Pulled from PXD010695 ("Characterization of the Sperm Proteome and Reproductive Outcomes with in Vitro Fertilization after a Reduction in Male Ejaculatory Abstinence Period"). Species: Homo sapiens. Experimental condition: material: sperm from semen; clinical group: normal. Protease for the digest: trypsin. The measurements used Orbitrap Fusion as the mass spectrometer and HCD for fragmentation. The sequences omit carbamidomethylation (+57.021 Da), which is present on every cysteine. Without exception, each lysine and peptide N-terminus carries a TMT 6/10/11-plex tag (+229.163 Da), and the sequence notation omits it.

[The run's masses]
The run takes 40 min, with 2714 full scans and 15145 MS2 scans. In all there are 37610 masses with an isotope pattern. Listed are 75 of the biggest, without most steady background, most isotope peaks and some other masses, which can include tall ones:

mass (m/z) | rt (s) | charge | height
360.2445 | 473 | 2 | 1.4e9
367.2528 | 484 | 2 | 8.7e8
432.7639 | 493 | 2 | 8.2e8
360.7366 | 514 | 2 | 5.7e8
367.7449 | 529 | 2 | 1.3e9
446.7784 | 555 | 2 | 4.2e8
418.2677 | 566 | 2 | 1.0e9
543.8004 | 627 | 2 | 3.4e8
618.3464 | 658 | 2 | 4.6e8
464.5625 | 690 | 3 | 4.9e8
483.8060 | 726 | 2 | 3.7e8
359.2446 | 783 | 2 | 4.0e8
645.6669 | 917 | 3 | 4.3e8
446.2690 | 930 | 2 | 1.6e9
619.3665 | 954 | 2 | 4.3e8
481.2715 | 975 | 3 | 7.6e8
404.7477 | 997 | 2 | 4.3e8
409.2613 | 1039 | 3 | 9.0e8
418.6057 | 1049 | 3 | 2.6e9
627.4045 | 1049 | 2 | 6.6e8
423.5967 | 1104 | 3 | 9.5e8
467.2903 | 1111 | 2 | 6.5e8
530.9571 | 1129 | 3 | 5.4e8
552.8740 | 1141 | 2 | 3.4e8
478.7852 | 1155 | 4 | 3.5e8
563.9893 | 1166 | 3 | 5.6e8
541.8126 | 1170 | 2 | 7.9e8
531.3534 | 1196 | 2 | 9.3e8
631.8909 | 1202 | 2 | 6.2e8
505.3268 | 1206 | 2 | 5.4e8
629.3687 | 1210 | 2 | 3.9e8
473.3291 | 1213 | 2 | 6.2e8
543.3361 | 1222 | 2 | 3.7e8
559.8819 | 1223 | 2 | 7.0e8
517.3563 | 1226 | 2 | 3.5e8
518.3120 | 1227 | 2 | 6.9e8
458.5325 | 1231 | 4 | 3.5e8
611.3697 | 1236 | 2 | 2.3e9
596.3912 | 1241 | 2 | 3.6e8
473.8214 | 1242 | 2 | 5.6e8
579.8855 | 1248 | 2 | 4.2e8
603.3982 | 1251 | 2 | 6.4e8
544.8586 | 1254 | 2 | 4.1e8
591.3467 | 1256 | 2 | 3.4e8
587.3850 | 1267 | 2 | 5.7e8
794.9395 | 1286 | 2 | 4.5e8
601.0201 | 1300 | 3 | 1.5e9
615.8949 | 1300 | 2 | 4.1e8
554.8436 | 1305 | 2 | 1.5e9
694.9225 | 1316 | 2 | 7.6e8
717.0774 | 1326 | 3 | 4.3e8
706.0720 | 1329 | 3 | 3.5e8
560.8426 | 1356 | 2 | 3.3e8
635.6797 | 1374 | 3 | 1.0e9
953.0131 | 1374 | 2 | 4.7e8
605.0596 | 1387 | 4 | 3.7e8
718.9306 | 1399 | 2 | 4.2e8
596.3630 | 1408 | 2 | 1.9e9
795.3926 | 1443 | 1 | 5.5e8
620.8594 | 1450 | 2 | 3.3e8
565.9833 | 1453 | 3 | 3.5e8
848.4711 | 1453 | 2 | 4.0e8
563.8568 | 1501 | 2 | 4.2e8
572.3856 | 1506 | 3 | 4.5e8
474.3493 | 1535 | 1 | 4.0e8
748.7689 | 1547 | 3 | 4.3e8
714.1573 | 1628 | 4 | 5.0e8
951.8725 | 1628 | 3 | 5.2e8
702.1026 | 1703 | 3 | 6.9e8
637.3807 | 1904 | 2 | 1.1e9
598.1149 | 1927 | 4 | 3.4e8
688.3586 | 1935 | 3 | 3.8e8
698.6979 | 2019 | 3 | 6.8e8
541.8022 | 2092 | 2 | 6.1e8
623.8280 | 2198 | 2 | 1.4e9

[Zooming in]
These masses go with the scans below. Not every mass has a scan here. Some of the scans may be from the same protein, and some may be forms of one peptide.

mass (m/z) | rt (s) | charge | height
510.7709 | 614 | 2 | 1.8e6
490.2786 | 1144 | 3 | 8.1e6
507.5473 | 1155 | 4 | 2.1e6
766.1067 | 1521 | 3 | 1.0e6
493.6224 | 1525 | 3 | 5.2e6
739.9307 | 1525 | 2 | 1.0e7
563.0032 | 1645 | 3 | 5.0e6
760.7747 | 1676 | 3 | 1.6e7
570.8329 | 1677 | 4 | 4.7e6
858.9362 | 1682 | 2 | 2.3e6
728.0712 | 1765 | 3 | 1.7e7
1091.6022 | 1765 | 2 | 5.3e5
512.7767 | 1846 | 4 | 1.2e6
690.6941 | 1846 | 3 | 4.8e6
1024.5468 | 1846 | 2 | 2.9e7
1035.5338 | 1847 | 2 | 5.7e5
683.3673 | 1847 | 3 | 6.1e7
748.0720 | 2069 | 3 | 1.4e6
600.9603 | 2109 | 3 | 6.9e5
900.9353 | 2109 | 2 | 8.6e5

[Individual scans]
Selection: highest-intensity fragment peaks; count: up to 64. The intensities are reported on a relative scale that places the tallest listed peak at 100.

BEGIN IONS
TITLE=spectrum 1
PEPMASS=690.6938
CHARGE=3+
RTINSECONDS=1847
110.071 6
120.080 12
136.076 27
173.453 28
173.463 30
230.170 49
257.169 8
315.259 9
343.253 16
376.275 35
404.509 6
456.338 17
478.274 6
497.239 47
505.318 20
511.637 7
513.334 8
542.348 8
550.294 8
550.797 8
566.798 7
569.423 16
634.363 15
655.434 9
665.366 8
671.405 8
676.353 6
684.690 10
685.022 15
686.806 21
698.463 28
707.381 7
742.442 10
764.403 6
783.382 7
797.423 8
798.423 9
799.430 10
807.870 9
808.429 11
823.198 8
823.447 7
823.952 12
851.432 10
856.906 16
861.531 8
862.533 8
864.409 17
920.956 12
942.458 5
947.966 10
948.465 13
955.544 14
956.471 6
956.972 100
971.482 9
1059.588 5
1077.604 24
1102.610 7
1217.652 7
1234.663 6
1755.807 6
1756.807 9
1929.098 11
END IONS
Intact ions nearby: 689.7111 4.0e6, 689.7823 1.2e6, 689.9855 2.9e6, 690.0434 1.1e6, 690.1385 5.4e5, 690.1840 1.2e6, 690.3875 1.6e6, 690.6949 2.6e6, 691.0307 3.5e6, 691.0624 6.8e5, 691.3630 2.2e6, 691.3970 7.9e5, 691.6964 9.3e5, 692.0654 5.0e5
Matched peaks: 376.28 [y1]; 505.32 [y2]; 634.36 [y3]; 797.42 [y4]; 971.48 [y6]; 686.81 [y9(2+)]; 807.87 [y11(2+)]; 864.41 [y12(2+)]; 343.25 [b1]; 456.34 [b2]; 569.42 [b3]; 698.46 [b4]; 861.53 [b5]; 315.26 [a1]; 684.69 [precursor-H2O(3+)]; 685.02 [precursor-NH3(3+)]; 136.08 [imm. Y]; 230.17 [cleaved tag]; 862.53 [b5 isotope]
First choice: LLLEYTDSSYEEK plus a sodium ion in place of a proton (+21.982 Da), site not determined (90%)

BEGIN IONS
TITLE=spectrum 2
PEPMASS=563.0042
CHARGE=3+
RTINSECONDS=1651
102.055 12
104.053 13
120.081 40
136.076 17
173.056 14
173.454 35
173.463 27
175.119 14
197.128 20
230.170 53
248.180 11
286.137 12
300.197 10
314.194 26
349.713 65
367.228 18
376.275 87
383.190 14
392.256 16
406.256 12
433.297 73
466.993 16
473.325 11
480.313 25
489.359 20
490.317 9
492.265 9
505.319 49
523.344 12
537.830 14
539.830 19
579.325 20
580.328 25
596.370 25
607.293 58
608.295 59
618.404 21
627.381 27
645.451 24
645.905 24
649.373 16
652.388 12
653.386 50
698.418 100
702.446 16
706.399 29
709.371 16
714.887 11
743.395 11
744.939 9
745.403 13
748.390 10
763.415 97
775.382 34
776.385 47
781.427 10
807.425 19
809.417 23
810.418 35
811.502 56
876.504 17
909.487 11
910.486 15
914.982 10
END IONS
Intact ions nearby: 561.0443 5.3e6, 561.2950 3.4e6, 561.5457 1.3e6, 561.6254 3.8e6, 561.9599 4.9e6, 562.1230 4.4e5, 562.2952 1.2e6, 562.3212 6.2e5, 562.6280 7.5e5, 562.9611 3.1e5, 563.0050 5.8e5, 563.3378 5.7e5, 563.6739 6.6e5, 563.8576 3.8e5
Matched peaks: 376.28 [y1]; 433.30 [y2]; 649.37 [y4]; 706.40 [y5]; 763.42 [y6]; 876.50 [y7]; 367.23 [b1]; 480.31 [b2]; 627.38 [b3]; 314.19 [b3(2+)]; 698.42 [b4]; 349.71 [b4(2+)]; 811.50 [b5]; 406.26 [b5(2+)]; 745.40 [y6-H2O]; 102.06 [imm. E]; 120.08 [imm. F]; 230.17 [cleaved tag]
First choice: HLFAILGGSEGK (99%)
Apparently also in the isolation window: DFDPAVTEYIQR (3+, m/z 561.63): 175.12 [y1]; 492.27 [b2]; 579.33 [y4]; 607.29 [b3]; 775.38 [b5]; 809.42 [y6]

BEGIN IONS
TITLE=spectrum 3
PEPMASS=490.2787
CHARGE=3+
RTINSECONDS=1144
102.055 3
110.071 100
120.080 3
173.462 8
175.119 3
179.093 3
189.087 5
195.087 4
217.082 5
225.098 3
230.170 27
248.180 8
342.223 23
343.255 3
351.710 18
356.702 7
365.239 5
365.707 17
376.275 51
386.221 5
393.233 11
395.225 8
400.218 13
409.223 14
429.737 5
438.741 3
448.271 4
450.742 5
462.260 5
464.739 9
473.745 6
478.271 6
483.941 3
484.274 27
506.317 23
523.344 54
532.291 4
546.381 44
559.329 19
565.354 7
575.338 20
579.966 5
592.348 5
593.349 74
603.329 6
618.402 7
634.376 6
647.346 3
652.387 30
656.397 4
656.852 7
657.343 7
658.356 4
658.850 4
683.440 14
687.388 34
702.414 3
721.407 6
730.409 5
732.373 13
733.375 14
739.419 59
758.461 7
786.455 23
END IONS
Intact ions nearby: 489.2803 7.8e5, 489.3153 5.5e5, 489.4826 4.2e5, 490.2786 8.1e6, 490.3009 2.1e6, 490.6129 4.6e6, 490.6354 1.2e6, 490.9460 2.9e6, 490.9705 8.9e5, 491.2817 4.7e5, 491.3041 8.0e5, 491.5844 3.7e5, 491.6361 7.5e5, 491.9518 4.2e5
Matched peaks: 376.28 [y1]; 523.34 [y2]; 652.39 [y3]; 739.42 [y4]; 438.74 [y5(2+)]; 393.23 [b1]; 506.32 [b2]; 593.35 [b3]; 730.41 [b4]; 365.71 [b4(2+)]; 409.22 [b5(2+)]; 473.75 [b6(2+)]; 634.38 [y3-H2O]; 721.41 [y4-H2O]; 429.74 [y5-H2O(2+)]; 575.34 [b3-H2O]; 356.70 [b4-H2O(2+)]; 400.22 [b5-H2O(2+)]; 464.74 [b6-H2O(2+)]; 365.24 [a1]; 565.35 [a3]; 702.41 [a4]; 484.27 [precursor-H2O(3+)]; 189.09 [int SE-CO]; 217.08 [int SE]; 225.10 [int SH]; 102.06 [imm. E]; 110.07 [imm. H]; 120.08 [imm. F]; 230.17 [cleaved tag]
First choice: YLSHSEFK (99%)

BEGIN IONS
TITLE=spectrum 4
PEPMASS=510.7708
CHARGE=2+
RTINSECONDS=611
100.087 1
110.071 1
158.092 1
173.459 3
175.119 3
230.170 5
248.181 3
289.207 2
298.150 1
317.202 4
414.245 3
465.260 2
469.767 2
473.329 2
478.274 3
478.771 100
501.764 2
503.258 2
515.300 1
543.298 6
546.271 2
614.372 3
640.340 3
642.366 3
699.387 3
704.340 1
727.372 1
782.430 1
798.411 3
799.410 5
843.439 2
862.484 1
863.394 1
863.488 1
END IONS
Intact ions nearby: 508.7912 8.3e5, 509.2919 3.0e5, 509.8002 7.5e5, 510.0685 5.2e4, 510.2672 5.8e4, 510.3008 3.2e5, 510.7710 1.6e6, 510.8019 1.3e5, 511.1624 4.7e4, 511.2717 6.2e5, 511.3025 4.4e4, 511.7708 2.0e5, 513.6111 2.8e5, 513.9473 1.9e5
Matched peaks: 175.12 [y1]; 704.34 [y6]; 317.20 [b1]; 543.30 [b3]; 642.37 [b4]; 699.39 [b5]; 158.09 [y1-NH3]; 414.25 [y4-CH4SO]; 640.34 [y6-CH4SO]; 782.43 [b6-CH4SO]; 289.21 [a1]; 515.30 [a3]; 614.37 [a4]; 478.77 [precursor-CH4SO(2+)]; 501.76 [precursor-H2O(2+)]; 230.17 [cleaved tag]
First choice: SPEVGM(+15.99)R (99%)

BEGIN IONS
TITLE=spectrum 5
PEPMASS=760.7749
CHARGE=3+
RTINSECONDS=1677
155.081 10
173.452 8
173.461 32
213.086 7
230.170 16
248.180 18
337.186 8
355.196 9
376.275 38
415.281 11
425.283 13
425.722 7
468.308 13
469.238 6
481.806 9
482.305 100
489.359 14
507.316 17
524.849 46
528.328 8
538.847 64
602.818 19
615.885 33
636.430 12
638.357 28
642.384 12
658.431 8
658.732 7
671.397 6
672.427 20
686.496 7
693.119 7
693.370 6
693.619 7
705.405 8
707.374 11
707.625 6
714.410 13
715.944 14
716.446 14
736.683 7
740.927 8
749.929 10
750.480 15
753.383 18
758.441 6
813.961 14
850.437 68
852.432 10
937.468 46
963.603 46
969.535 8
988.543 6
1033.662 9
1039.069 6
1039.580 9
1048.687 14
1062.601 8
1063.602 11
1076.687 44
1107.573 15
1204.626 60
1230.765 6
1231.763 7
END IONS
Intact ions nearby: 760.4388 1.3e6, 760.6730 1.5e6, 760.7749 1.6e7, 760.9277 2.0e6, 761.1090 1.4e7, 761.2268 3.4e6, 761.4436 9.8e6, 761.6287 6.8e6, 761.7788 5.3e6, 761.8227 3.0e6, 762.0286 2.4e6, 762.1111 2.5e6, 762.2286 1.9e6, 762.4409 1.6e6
Matched peaks: 376.28 [y1]; 507.32 [y2]; 638.36 [y3]; 753.38 [y4]; 850.44 [y5]; 425.72 [y5(2+)]; 937.47 [y6]; 469.24 [y6(2+)]; 1107.57 [y8]; 1204.63 [y9]; 602.82 [y9(2+)]; 686.50 [b2]; 425.28 [b3(2+)]; 963.60 [b4]; 482.31 [b4(2+)]; 1076.69 [b5]; 538.85 [b5(2+)]; 1230.77 [b7]; 615.89 [b7(2+)]; 672.43 [b8(2+)]; 715.94 [b9(2+)]; 707.37 [y11-H2O(2+)]; 1048.69 [a5]; 155.08 [int PG]; 213.09 [int PD]; 355.20 [int PGIS]; 230.17 [cleaved tag]; 716.45 [b9(2+) isotope]; 1231.76 [b7 isotope]
First choice: KVYNIPGISPDMMK (99%)

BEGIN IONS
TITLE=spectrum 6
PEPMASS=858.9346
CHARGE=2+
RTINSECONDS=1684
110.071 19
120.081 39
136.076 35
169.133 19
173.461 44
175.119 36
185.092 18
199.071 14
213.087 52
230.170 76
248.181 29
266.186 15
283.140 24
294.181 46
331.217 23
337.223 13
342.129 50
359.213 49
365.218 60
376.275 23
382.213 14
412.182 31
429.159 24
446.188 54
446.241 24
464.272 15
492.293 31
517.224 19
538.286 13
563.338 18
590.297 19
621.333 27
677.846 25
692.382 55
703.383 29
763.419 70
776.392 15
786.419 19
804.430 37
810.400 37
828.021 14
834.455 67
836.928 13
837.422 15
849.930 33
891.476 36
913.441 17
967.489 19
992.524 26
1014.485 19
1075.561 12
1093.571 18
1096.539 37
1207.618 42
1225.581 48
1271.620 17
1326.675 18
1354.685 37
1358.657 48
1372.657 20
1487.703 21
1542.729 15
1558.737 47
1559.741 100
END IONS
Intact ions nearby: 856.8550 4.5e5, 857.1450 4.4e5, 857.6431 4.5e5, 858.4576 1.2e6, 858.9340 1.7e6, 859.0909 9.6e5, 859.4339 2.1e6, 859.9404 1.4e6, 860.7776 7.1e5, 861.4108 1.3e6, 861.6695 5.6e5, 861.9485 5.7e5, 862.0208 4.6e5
Matched peaks: 175.12 [y1]; 492.29 [y4]; 621.33 [y5]; 913.44 [y7]; 1014.49 [y8]; 1271.62 [y11]; 1358.66 [y12]; 359.21 [b1]; 446.24 [b2]; 590.30 [b4]; 703.38 [b5]; 804.43 [b6]; 967.49 [b7]; 1096.54 [b8]; 1225.58 [b9]; 1372.66 [b10]; 1542.73 [b12]; 786.42 [b6-H2O]; 331.22 [a1]; 849.93 [precursor-H2O(2+)]; 120.08 [imm. F]; 136.08 [imm. Y]; 230.17 [cleaved tag]
First choice: ESGSLTYEEFLGR (99%)

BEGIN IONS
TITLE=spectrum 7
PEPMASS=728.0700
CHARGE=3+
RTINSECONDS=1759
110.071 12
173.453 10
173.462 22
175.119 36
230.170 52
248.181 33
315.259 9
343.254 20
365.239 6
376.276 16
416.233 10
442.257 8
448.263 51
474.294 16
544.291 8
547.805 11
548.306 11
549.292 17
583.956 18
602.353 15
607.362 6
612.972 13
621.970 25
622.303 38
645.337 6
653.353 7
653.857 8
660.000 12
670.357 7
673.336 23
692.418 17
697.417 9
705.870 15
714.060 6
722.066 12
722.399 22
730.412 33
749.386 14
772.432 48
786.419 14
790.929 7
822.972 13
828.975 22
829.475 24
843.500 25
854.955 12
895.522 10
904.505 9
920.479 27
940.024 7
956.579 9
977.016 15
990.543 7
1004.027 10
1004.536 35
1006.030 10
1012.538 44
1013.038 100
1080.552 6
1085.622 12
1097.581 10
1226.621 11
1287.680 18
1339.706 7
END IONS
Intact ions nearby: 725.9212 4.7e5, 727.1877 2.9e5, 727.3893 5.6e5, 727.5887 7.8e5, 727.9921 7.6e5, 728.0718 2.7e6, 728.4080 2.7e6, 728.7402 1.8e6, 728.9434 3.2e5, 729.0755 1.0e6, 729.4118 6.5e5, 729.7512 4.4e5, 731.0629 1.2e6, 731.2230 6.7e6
Matched peaks: 175.12 [y1]; 895.52 [y5]; 448.26 [y5(2+)]; 1097.58 [y7]; 549.29 [y7(2+)]; 1226.62 [y8]; 1339.71 [y9]; 670.36 [y9(2+)]; 790.93 [y11(2+)]; 854.96 [y12(2+)]; 920.48 [y13(2+)]; 343.25 [b1]; 474.29 [b2]; 602.35 [b3]; 730.41 [b4]; 843.50 [b5]; 956.58 [b6]; 1085.62 [b7]; 1287.68 [b9]; 822.97 [b10(2+)]; 904.51 [b11(2+)]; 940.02 [b12(2+)]; 1004.54 [b13(2+)]; 1080.55 [y7-NH3]; 315.26 [a1]; 722.07 [precursor-H2O(3+)]; 722.40 [precursor-NH3(3+)]; 230.17 [cleaved tag]
First choice: LMQQLLESDKYAER (99%)

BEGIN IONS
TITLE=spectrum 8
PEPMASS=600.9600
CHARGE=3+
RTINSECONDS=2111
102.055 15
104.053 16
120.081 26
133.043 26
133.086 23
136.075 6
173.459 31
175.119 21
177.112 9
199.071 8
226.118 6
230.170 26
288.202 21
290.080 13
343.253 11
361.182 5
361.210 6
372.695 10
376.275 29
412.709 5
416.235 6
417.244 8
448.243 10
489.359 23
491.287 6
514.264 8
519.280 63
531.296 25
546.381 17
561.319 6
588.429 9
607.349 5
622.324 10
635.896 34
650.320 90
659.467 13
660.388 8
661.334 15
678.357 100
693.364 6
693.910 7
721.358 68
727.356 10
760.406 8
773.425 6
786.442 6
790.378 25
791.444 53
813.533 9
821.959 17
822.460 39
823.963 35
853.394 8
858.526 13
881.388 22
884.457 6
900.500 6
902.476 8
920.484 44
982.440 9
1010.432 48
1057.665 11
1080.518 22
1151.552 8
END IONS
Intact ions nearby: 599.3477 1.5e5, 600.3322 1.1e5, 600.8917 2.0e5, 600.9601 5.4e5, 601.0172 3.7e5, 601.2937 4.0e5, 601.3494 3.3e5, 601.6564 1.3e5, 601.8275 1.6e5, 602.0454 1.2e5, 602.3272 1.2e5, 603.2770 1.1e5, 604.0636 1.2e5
Matched peaks: 175.12 [y1]; 288.20 [y2]; 417.24 [y3]; 678.36 [y5]; 791.44 [y6]; 920.48 [y7]; 1080.52 [y8]; 1151.55 [y9]; 361.21 [b1]; 448.24 [b2]; 519.28 [b3]; 650.32 [b4]; 721.36 [b5]; 881.39 [b6]; 1010.43 [b7]; 514.26 [y4-NH3]; 661.33 [y5-NH3]; 773.43 [y6-H2O]; 902.48 [y7-H2O]; 491.29 [a3]; 622.32 [a4]; 693.36 [a5]; 853.39 [a6]; 982.44 [a7]; 290.08 [int CE]; 102.06 [imm. E]; 104.05 [imm. M]; 120.08 [imm. F]; 133.04 [imm. C(cam)]; 230.17 [cleaved tag]
First choice: MSAMACEIFNELR (99%)

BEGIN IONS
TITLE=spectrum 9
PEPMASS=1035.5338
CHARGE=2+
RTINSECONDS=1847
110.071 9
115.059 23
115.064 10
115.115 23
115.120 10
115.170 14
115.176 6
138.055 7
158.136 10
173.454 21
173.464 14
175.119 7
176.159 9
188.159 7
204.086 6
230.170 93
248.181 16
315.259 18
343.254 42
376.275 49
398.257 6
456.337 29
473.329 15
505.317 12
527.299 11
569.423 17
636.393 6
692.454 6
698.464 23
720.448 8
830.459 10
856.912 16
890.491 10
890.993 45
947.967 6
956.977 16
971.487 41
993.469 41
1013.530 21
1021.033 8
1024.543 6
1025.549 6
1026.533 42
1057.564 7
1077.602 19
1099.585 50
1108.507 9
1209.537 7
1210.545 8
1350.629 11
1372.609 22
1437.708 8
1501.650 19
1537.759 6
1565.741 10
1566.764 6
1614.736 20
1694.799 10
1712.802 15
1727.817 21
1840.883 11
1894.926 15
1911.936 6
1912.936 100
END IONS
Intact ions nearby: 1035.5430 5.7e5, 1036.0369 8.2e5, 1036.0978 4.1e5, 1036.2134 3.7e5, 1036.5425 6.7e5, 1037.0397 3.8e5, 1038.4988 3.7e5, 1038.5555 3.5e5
The same neutral mass as scan 1, in a different charge state and at about the same time. A modification may sit on another residue here, which would move the fragments between the two sites. The peaks in common include that scan's b1, b2, b3, b4, y1 and y2.
Matched peaks: 376.28 [y1]; 505.32 [y2]; 993.47 [y6]; 1209.54 [y8]; 1372.61 [y9]; 1501.65 [y10]; 1614.74 [y11]; 1727.82 [y12]; 343.25 [b1]; 456.34 [b2]; 569.42 [b3]; 698.46 [b4]; 1077.60 [b7]; 1565.74 [b11]; 1694.80 [b12]; 315.26 [a1]; 1537.76 [a11]; 1026.53 [precursor-H2O(2+)]; 230.17 [cleaved tag]; 1210.55 [y8 isotope]
First choice: LLLEYTDSSYEEK + a sodium ion in place of a proton (+21.982 Da) (site open) (90%)

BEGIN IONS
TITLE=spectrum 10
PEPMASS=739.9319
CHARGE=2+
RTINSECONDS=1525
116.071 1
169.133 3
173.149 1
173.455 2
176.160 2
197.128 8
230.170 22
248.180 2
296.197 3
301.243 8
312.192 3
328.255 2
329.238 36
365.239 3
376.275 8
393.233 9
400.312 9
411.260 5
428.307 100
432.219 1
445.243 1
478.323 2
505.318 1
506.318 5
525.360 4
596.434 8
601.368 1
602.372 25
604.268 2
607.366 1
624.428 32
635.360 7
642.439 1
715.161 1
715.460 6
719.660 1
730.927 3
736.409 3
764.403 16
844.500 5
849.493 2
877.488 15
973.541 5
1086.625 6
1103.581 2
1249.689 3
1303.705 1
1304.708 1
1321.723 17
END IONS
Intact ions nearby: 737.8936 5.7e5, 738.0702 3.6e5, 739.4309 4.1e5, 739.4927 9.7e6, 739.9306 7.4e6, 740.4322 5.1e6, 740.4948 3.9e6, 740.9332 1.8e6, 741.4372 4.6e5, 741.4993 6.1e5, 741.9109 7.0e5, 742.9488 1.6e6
Matched peaks: 376.28 [y1]; 505.32 [y2]; 602.37 [y3]; 715.46 [y4]; 844.50 [y5]; 973.54 [y6]; 1086.63 [y7]; 393.23 [b1]; 506.32 [b2]; 635.36 [b3]; 764.40 [b4]; 877.49 [b5]; 1103.58 [b7]; 365.24 [a1]; 478.32 [a2]; 607.37 [a3]; 736.41 [a4]; 849.49 [a5]; 730.93 [precursor-H2O(2+)]; 230.17 [cleaved tag]
First choice: YLEELPEK (99%)

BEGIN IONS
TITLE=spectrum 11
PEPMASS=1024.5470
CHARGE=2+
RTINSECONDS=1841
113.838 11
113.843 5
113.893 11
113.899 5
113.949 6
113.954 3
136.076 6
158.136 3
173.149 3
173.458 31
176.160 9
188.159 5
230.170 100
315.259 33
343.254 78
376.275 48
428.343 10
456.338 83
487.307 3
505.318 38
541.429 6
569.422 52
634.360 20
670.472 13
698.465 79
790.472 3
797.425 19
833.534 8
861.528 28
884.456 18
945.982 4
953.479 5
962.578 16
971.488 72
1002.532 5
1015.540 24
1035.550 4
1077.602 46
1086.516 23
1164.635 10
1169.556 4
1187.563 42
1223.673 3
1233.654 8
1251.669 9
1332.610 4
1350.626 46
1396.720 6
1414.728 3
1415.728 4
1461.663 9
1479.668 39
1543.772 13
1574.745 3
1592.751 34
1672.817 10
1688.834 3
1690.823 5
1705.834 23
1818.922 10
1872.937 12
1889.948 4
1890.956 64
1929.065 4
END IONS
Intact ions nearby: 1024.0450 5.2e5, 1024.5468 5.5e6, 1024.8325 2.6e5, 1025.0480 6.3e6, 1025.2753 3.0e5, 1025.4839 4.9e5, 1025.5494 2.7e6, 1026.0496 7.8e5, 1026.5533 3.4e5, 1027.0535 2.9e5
Relative to scan 9, the neutral mass is about 21.97 Da lighter. Recurring here: scan 9's b1, b2, b3, b4, b7, y1 and y2. Moved by the same mass: scan 9's b11 to 1543.77, b12 to 1672.82, y6 to 971.49, y8 to 1187.56, y9 to 1350.63.
Matched peaks: 376.28 [y1]; 505.32 [y2]; 634.36 [y3]; 797.43 [y4]; 884.46 [y5]; 971.49 [y6]; 1086.52 [y7]; 1187.56 [y8]; 1350.63 [y9]; 1479.67 [y10]; 1592.75 [y11]; 1705.83 [y12]; 343.25 [b1]; 456.34 [b2]; 569.42 [b3]; 698.47 [b4]; 861.53 [b5]; 962.58 [b6]; 1077.60 [b7]; 1164.64 [b8]; 1251.67 [b9]; 1414.73 [b10]; 1543.77 [b11]; 1672.82 [b12]; 487.31 [y2-H2O]; 953.48 [y6-H2O]; 1169.56 [y8-H2O]; 1332.61 [y9-H2O]; 1461.66 [y10-H2O]; 1574.75 [y11-H2O]; 1233.65 [b9-H2O]; 1396.72 [b10-H2O]; 315.26 [a1]; 428.34 [a2]; 541.43 [a3]; 670.47 [a4]; 833.53 [a5]; 1223.67 [a9]; 1015.54 [precursor-H2O(2+)]; 136.08 [imm. Y]; 230.17 [cleaved tag]; 1415.73 [b10 isotope]
First choice: LLLEYTDSSYEEK (99%)

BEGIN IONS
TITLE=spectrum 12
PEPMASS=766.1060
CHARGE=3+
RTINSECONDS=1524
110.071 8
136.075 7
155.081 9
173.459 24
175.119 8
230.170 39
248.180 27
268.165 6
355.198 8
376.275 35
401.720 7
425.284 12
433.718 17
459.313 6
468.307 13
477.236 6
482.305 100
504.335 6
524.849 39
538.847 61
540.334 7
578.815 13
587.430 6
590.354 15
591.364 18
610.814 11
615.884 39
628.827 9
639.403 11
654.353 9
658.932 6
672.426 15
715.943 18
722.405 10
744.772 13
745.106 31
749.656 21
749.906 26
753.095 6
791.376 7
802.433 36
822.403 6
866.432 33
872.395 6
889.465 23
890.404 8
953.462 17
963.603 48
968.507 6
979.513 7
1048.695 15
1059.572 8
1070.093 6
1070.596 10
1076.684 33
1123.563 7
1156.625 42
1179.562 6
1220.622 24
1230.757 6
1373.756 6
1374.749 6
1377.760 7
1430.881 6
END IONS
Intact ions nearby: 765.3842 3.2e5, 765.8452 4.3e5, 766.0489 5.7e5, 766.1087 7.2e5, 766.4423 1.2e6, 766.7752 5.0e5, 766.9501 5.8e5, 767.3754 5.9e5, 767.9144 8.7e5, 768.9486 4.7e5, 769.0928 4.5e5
Compared with scan 5, the neutral mass is about 15.99 Da heavier. The peaks in common include scan 5's b4(2+), b5, b5(2+), b7, b7(2+), b8(2+), b9(2+) and y1. Moved by the same mass, divided by the ion's charge: that scan's y3 to 654.35, y5 to 866.43, y5(2+) to 433.72, y6 to 953.46, y6(2+) to 477.24.
Matched peaks: 376.28 [y1]; 654.35 [y3]; 866.43 [y5]; 433.72 [y5(2+)]; 953.46 [y6]; 477.24 [y6(2+)]; 1123.56 [y8]; 1220.62 [y9]; 610.81 [y9(2+)]; 587.43 [b1]; 425.28 [b3(2+)]; 963.60 [b4]; 482.31 [b4(2+)]; 1076.68 [b5]; 538.85 [b5(2+)]; 1230.76 [b7]; 615.88 [b7(2+)]; 672.43 [b8(2+)]; 1430.88 [b9]; 715.94 [b9(2+)]; 459.31 [y2-CH4SO]; 590.35 [y3-CH4SO]; 802.43 [y5-CH4SO]; 401.72 [y5-CH4SO(2+)]; 889.47 [y6-CH4SO]; 1059.57 [y8-CH4SO]; 1156.63 [y9-CH4SO]; 578.82 [y9-CH4SO(2+)]; 1048.70 [a5]; 744.77 [precursor-CH4SO(3+)]; 155.08 [int PG]; 268.17 [int IPG]; 355.20 [int PGIS]; 136.08 [imm. Y]; 230.17 [cleaved tag]; 745.11 [precursor-CH4SO(3+) isotope]
First choice: KVYNIPGISPDMM(+15.99)K (55%) / KVYNIPGISPDM(+15.99)MK (45%)

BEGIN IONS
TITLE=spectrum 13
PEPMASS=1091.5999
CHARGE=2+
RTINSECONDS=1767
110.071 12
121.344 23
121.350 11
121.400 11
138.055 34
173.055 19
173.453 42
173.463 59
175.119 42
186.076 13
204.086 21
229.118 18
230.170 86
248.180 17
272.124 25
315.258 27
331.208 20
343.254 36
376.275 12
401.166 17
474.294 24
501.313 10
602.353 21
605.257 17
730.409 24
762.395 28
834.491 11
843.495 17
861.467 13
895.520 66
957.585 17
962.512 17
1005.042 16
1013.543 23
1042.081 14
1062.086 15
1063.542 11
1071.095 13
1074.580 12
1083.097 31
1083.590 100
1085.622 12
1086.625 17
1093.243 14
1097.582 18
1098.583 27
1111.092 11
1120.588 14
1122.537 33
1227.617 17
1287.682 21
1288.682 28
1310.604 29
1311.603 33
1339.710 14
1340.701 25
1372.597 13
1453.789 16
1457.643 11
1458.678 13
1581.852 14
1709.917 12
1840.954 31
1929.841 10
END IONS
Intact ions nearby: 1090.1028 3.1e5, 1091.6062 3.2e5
The same neutral mass as scan 7, in a different charge state and at about the same time. Recurring here: scan 7's b4, b5, b7, b9, y1, y5, y7 and y9.
Matched peaks: 175.12 [y1]; 895.52 [y5]; 1097.58 [y7]; 1339.71 [y9]; 343.25 [b1]; 474.29 [b2]; 602.35 [b3]; 730.41 [b4]; 843.50 [b5]; 1085.62 [b7]; 1287.68 [b9]; 315.26 [a1]; 1083.10 [precursor-NH3(2+)]; 230.17 [cleaved tag]; 1288.68 [b9 isotope]
First choice: LMQQLLESDKYAER (99%)

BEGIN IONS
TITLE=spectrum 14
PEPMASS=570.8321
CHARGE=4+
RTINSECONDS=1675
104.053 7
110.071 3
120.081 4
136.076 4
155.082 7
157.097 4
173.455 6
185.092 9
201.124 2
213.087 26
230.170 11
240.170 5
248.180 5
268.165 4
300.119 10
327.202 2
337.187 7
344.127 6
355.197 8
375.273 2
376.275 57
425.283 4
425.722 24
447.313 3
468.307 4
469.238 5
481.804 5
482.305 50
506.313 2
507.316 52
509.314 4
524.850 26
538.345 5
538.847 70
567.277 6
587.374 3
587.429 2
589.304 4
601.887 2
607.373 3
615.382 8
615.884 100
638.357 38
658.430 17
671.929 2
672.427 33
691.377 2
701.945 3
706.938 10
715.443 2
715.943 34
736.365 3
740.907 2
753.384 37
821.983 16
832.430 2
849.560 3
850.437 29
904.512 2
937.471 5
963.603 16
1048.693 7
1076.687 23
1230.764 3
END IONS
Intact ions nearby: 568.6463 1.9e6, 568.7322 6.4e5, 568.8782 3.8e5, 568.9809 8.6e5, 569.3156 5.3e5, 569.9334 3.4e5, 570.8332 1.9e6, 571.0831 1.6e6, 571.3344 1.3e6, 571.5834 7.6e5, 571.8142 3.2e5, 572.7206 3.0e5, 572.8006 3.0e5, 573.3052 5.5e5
The same neutral mass as scan 5, in a different charge state and at about the same time. The peaks in common include scan 5's y1, y2, y3, y4, y5, y5(2+), y6 and y6(2+).
Matched peaks: 376.28 [y1]; 507.32 [y2]; 638.36 [y3]; 753.38 [y4]; 850.44 [y5]; 425.72 [y5(2+)]; 937.47 [y6]; 469.24 [y6(2+)]; 587.43 [b1]; 849.56 [b3]; 425.28 [b3(2+)]; 963.60 [b4]; 482.31 [b4(2+)]; 1076.69 [b5]; 538.85 [b5(2+)]; 587.37 [b6(2+)]; 1230.76 [b7]; 615.88 [b7(2+)]; 672.43 [b8(2+)]; 715.94 [b9(2+)]; 821.98 [b11(2+)]; 832.43 [y5-H2O]; 607.37 [b7-NH3(2+)]; 706.94 [b9-H2O(2+)]; 1048.69 [a5]; 155.08 [int PG]; 157.10 [int SP-CO]; 185.09 [int SP]; 201.12 [int IS]; 213.09 [int PD]; 268.17 [int IPG]; 300.12 [int SPD]; 344.13 [int PDM]; 355.20 [int PGIS]; 567.28 [int PGISPD]; 104.05 [imm. M]; 136.08 [imm. Y]; 230.17 [cleaved tag]
First choice: KVYNIPGISPDMMK (99%)

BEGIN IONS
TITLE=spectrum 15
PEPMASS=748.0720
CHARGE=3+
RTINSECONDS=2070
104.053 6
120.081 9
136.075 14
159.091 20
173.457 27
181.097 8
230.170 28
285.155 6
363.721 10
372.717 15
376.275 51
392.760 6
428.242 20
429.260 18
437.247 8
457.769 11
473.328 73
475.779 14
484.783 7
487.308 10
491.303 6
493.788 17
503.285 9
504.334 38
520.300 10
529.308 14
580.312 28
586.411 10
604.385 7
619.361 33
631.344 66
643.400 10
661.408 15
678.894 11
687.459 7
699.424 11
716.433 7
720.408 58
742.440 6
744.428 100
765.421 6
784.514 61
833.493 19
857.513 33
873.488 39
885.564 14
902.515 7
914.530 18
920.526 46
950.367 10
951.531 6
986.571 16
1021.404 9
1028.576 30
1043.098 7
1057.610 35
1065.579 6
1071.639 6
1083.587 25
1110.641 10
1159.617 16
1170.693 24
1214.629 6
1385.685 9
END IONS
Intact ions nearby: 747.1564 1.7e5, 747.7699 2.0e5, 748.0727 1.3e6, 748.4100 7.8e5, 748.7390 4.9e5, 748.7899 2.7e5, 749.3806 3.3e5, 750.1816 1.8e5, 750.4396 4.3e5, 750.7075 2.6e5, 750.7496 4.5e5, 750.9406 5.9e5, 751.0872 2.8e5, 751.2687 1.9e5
Matched peaks: 376.28 [y1]; 504.33 [y2]; 619.36 [y3]; 720.41 [y4]; 833.49 [y5]; 920.53 [y6]; 1083.59 [y7]; 1214.63 [y8]; 1385.69 [y10]; 503.29 [b3]; 631.34 [b4]; 744.43 [b5]; 857.51 [b6]; 914.53 [b7]; 1028.58 [b8]; 1159.62 [b9]; 487.31 [y2-NH3]; 902.52 [y6-H2O]; 1065.58 [y7-H2O]; 716.43 [a5]; 285.16 [int IGN]; 104.05 [imm. M]; 136.08 [imm. Y]; 230.17 [cleaved tag]
First choice: MAAQIIGNMYSLTDQK (99%)
Apparently also in the isolation window: ATQITELALWTPTLPK (3+, m/z 747.78): 473.33 [y2]; 586.41 [y3]; 643.40 [b4]; 687.46 [y4]; 784.51 [y5]; 873.49 [b6]; 885.56 [y6]; 986.57 [b7]; 1057.61 [b8]; 1071.64 [y7]; 1170.69 [b9]

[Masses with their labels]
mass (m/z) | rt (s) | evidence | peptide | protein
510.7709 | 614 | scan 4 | SPEVGM(+15.99)R | GCN1
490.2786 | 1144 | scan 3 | YLSHSEFK | GCN1
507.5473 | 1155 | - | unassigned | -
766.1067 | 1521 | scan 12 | KVYNIPGISPDMM(+15.99)K (site uncertain) | KLHL10
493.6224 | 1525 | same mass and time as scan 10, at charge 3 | YLEELPEK | GSTM1 (or a close relative)
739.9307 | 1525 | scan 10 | YLEELPEK | GSTM1 (or a close relative)
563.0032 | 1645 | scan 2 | HLFAILGGSEGK | GCN1
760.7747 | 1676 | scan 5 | KVYNIPGISPDMMK | KLHL10
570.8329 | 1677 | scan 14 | KVYNIPGISPDMMK | KLHL10
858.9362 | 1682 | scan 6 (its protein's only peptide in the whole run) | ESGSLTYEEFLGR | RNF141 (rests on one peptide)
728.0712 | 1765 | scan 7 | LMQQLLESDKYAER | GCN1
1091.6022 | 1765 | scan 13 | LMQQLLESDKYAER | GCN1
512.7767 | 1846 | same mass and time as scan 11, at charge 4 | LLLEYTDSSYEEK | GSTM1 (or a close relative)
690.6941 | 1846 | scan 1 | LLLEYTDSSYEEK with a sodium ion in place of a proton (+21.982 Da); the site is not settled | GSTM1 (or a close relative)
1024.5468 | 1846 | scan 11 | LLLEYTDSSYEEK | GSTM1 (or a close relative)
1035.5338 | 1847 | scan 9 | LLLEYTDSSYEEK + a sodium ion in place of a proton (+21.982 Da) (site open) | GSTM1 (or a close relative)
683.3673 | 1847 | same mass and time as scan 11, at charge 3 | LLLEYTDSSYEEK | GSTM1 (or a close relative)
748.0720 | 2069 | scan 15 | MAAQIIGNMYSLTDQK | GCN1
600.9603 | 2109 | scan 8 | MSAMACEIFNELR | KLHL10
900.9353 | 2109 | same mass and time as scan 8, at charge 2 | MSAMACEIFNELR | KLHL10

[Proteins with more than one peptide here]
- Scans 1, 9, 10 and 11: 2 peptides of Glutathione S-transferase Mu 1 (GSTM1, P09488). These scans cover residues 19-31 and 127-134 of its 218 residues. Each could also come from a close relative.
- Scans 2, 3, 4, 7, 13 and 15: 5 peptides of Stalled ribosome sensor GCN1 (GCN1, Q92616). These scans cover residues 252-259, 341-352, 1381-1394, 1634-1649 and 2162-2168 of its 2671 residues.
- Scans 5, 8, 12 and 14: 2 peptides of Kelch-like protein 10 (KLHL10, Q6JEL2). These scans cover residues 21-33 and 78-91 of its 608 residues.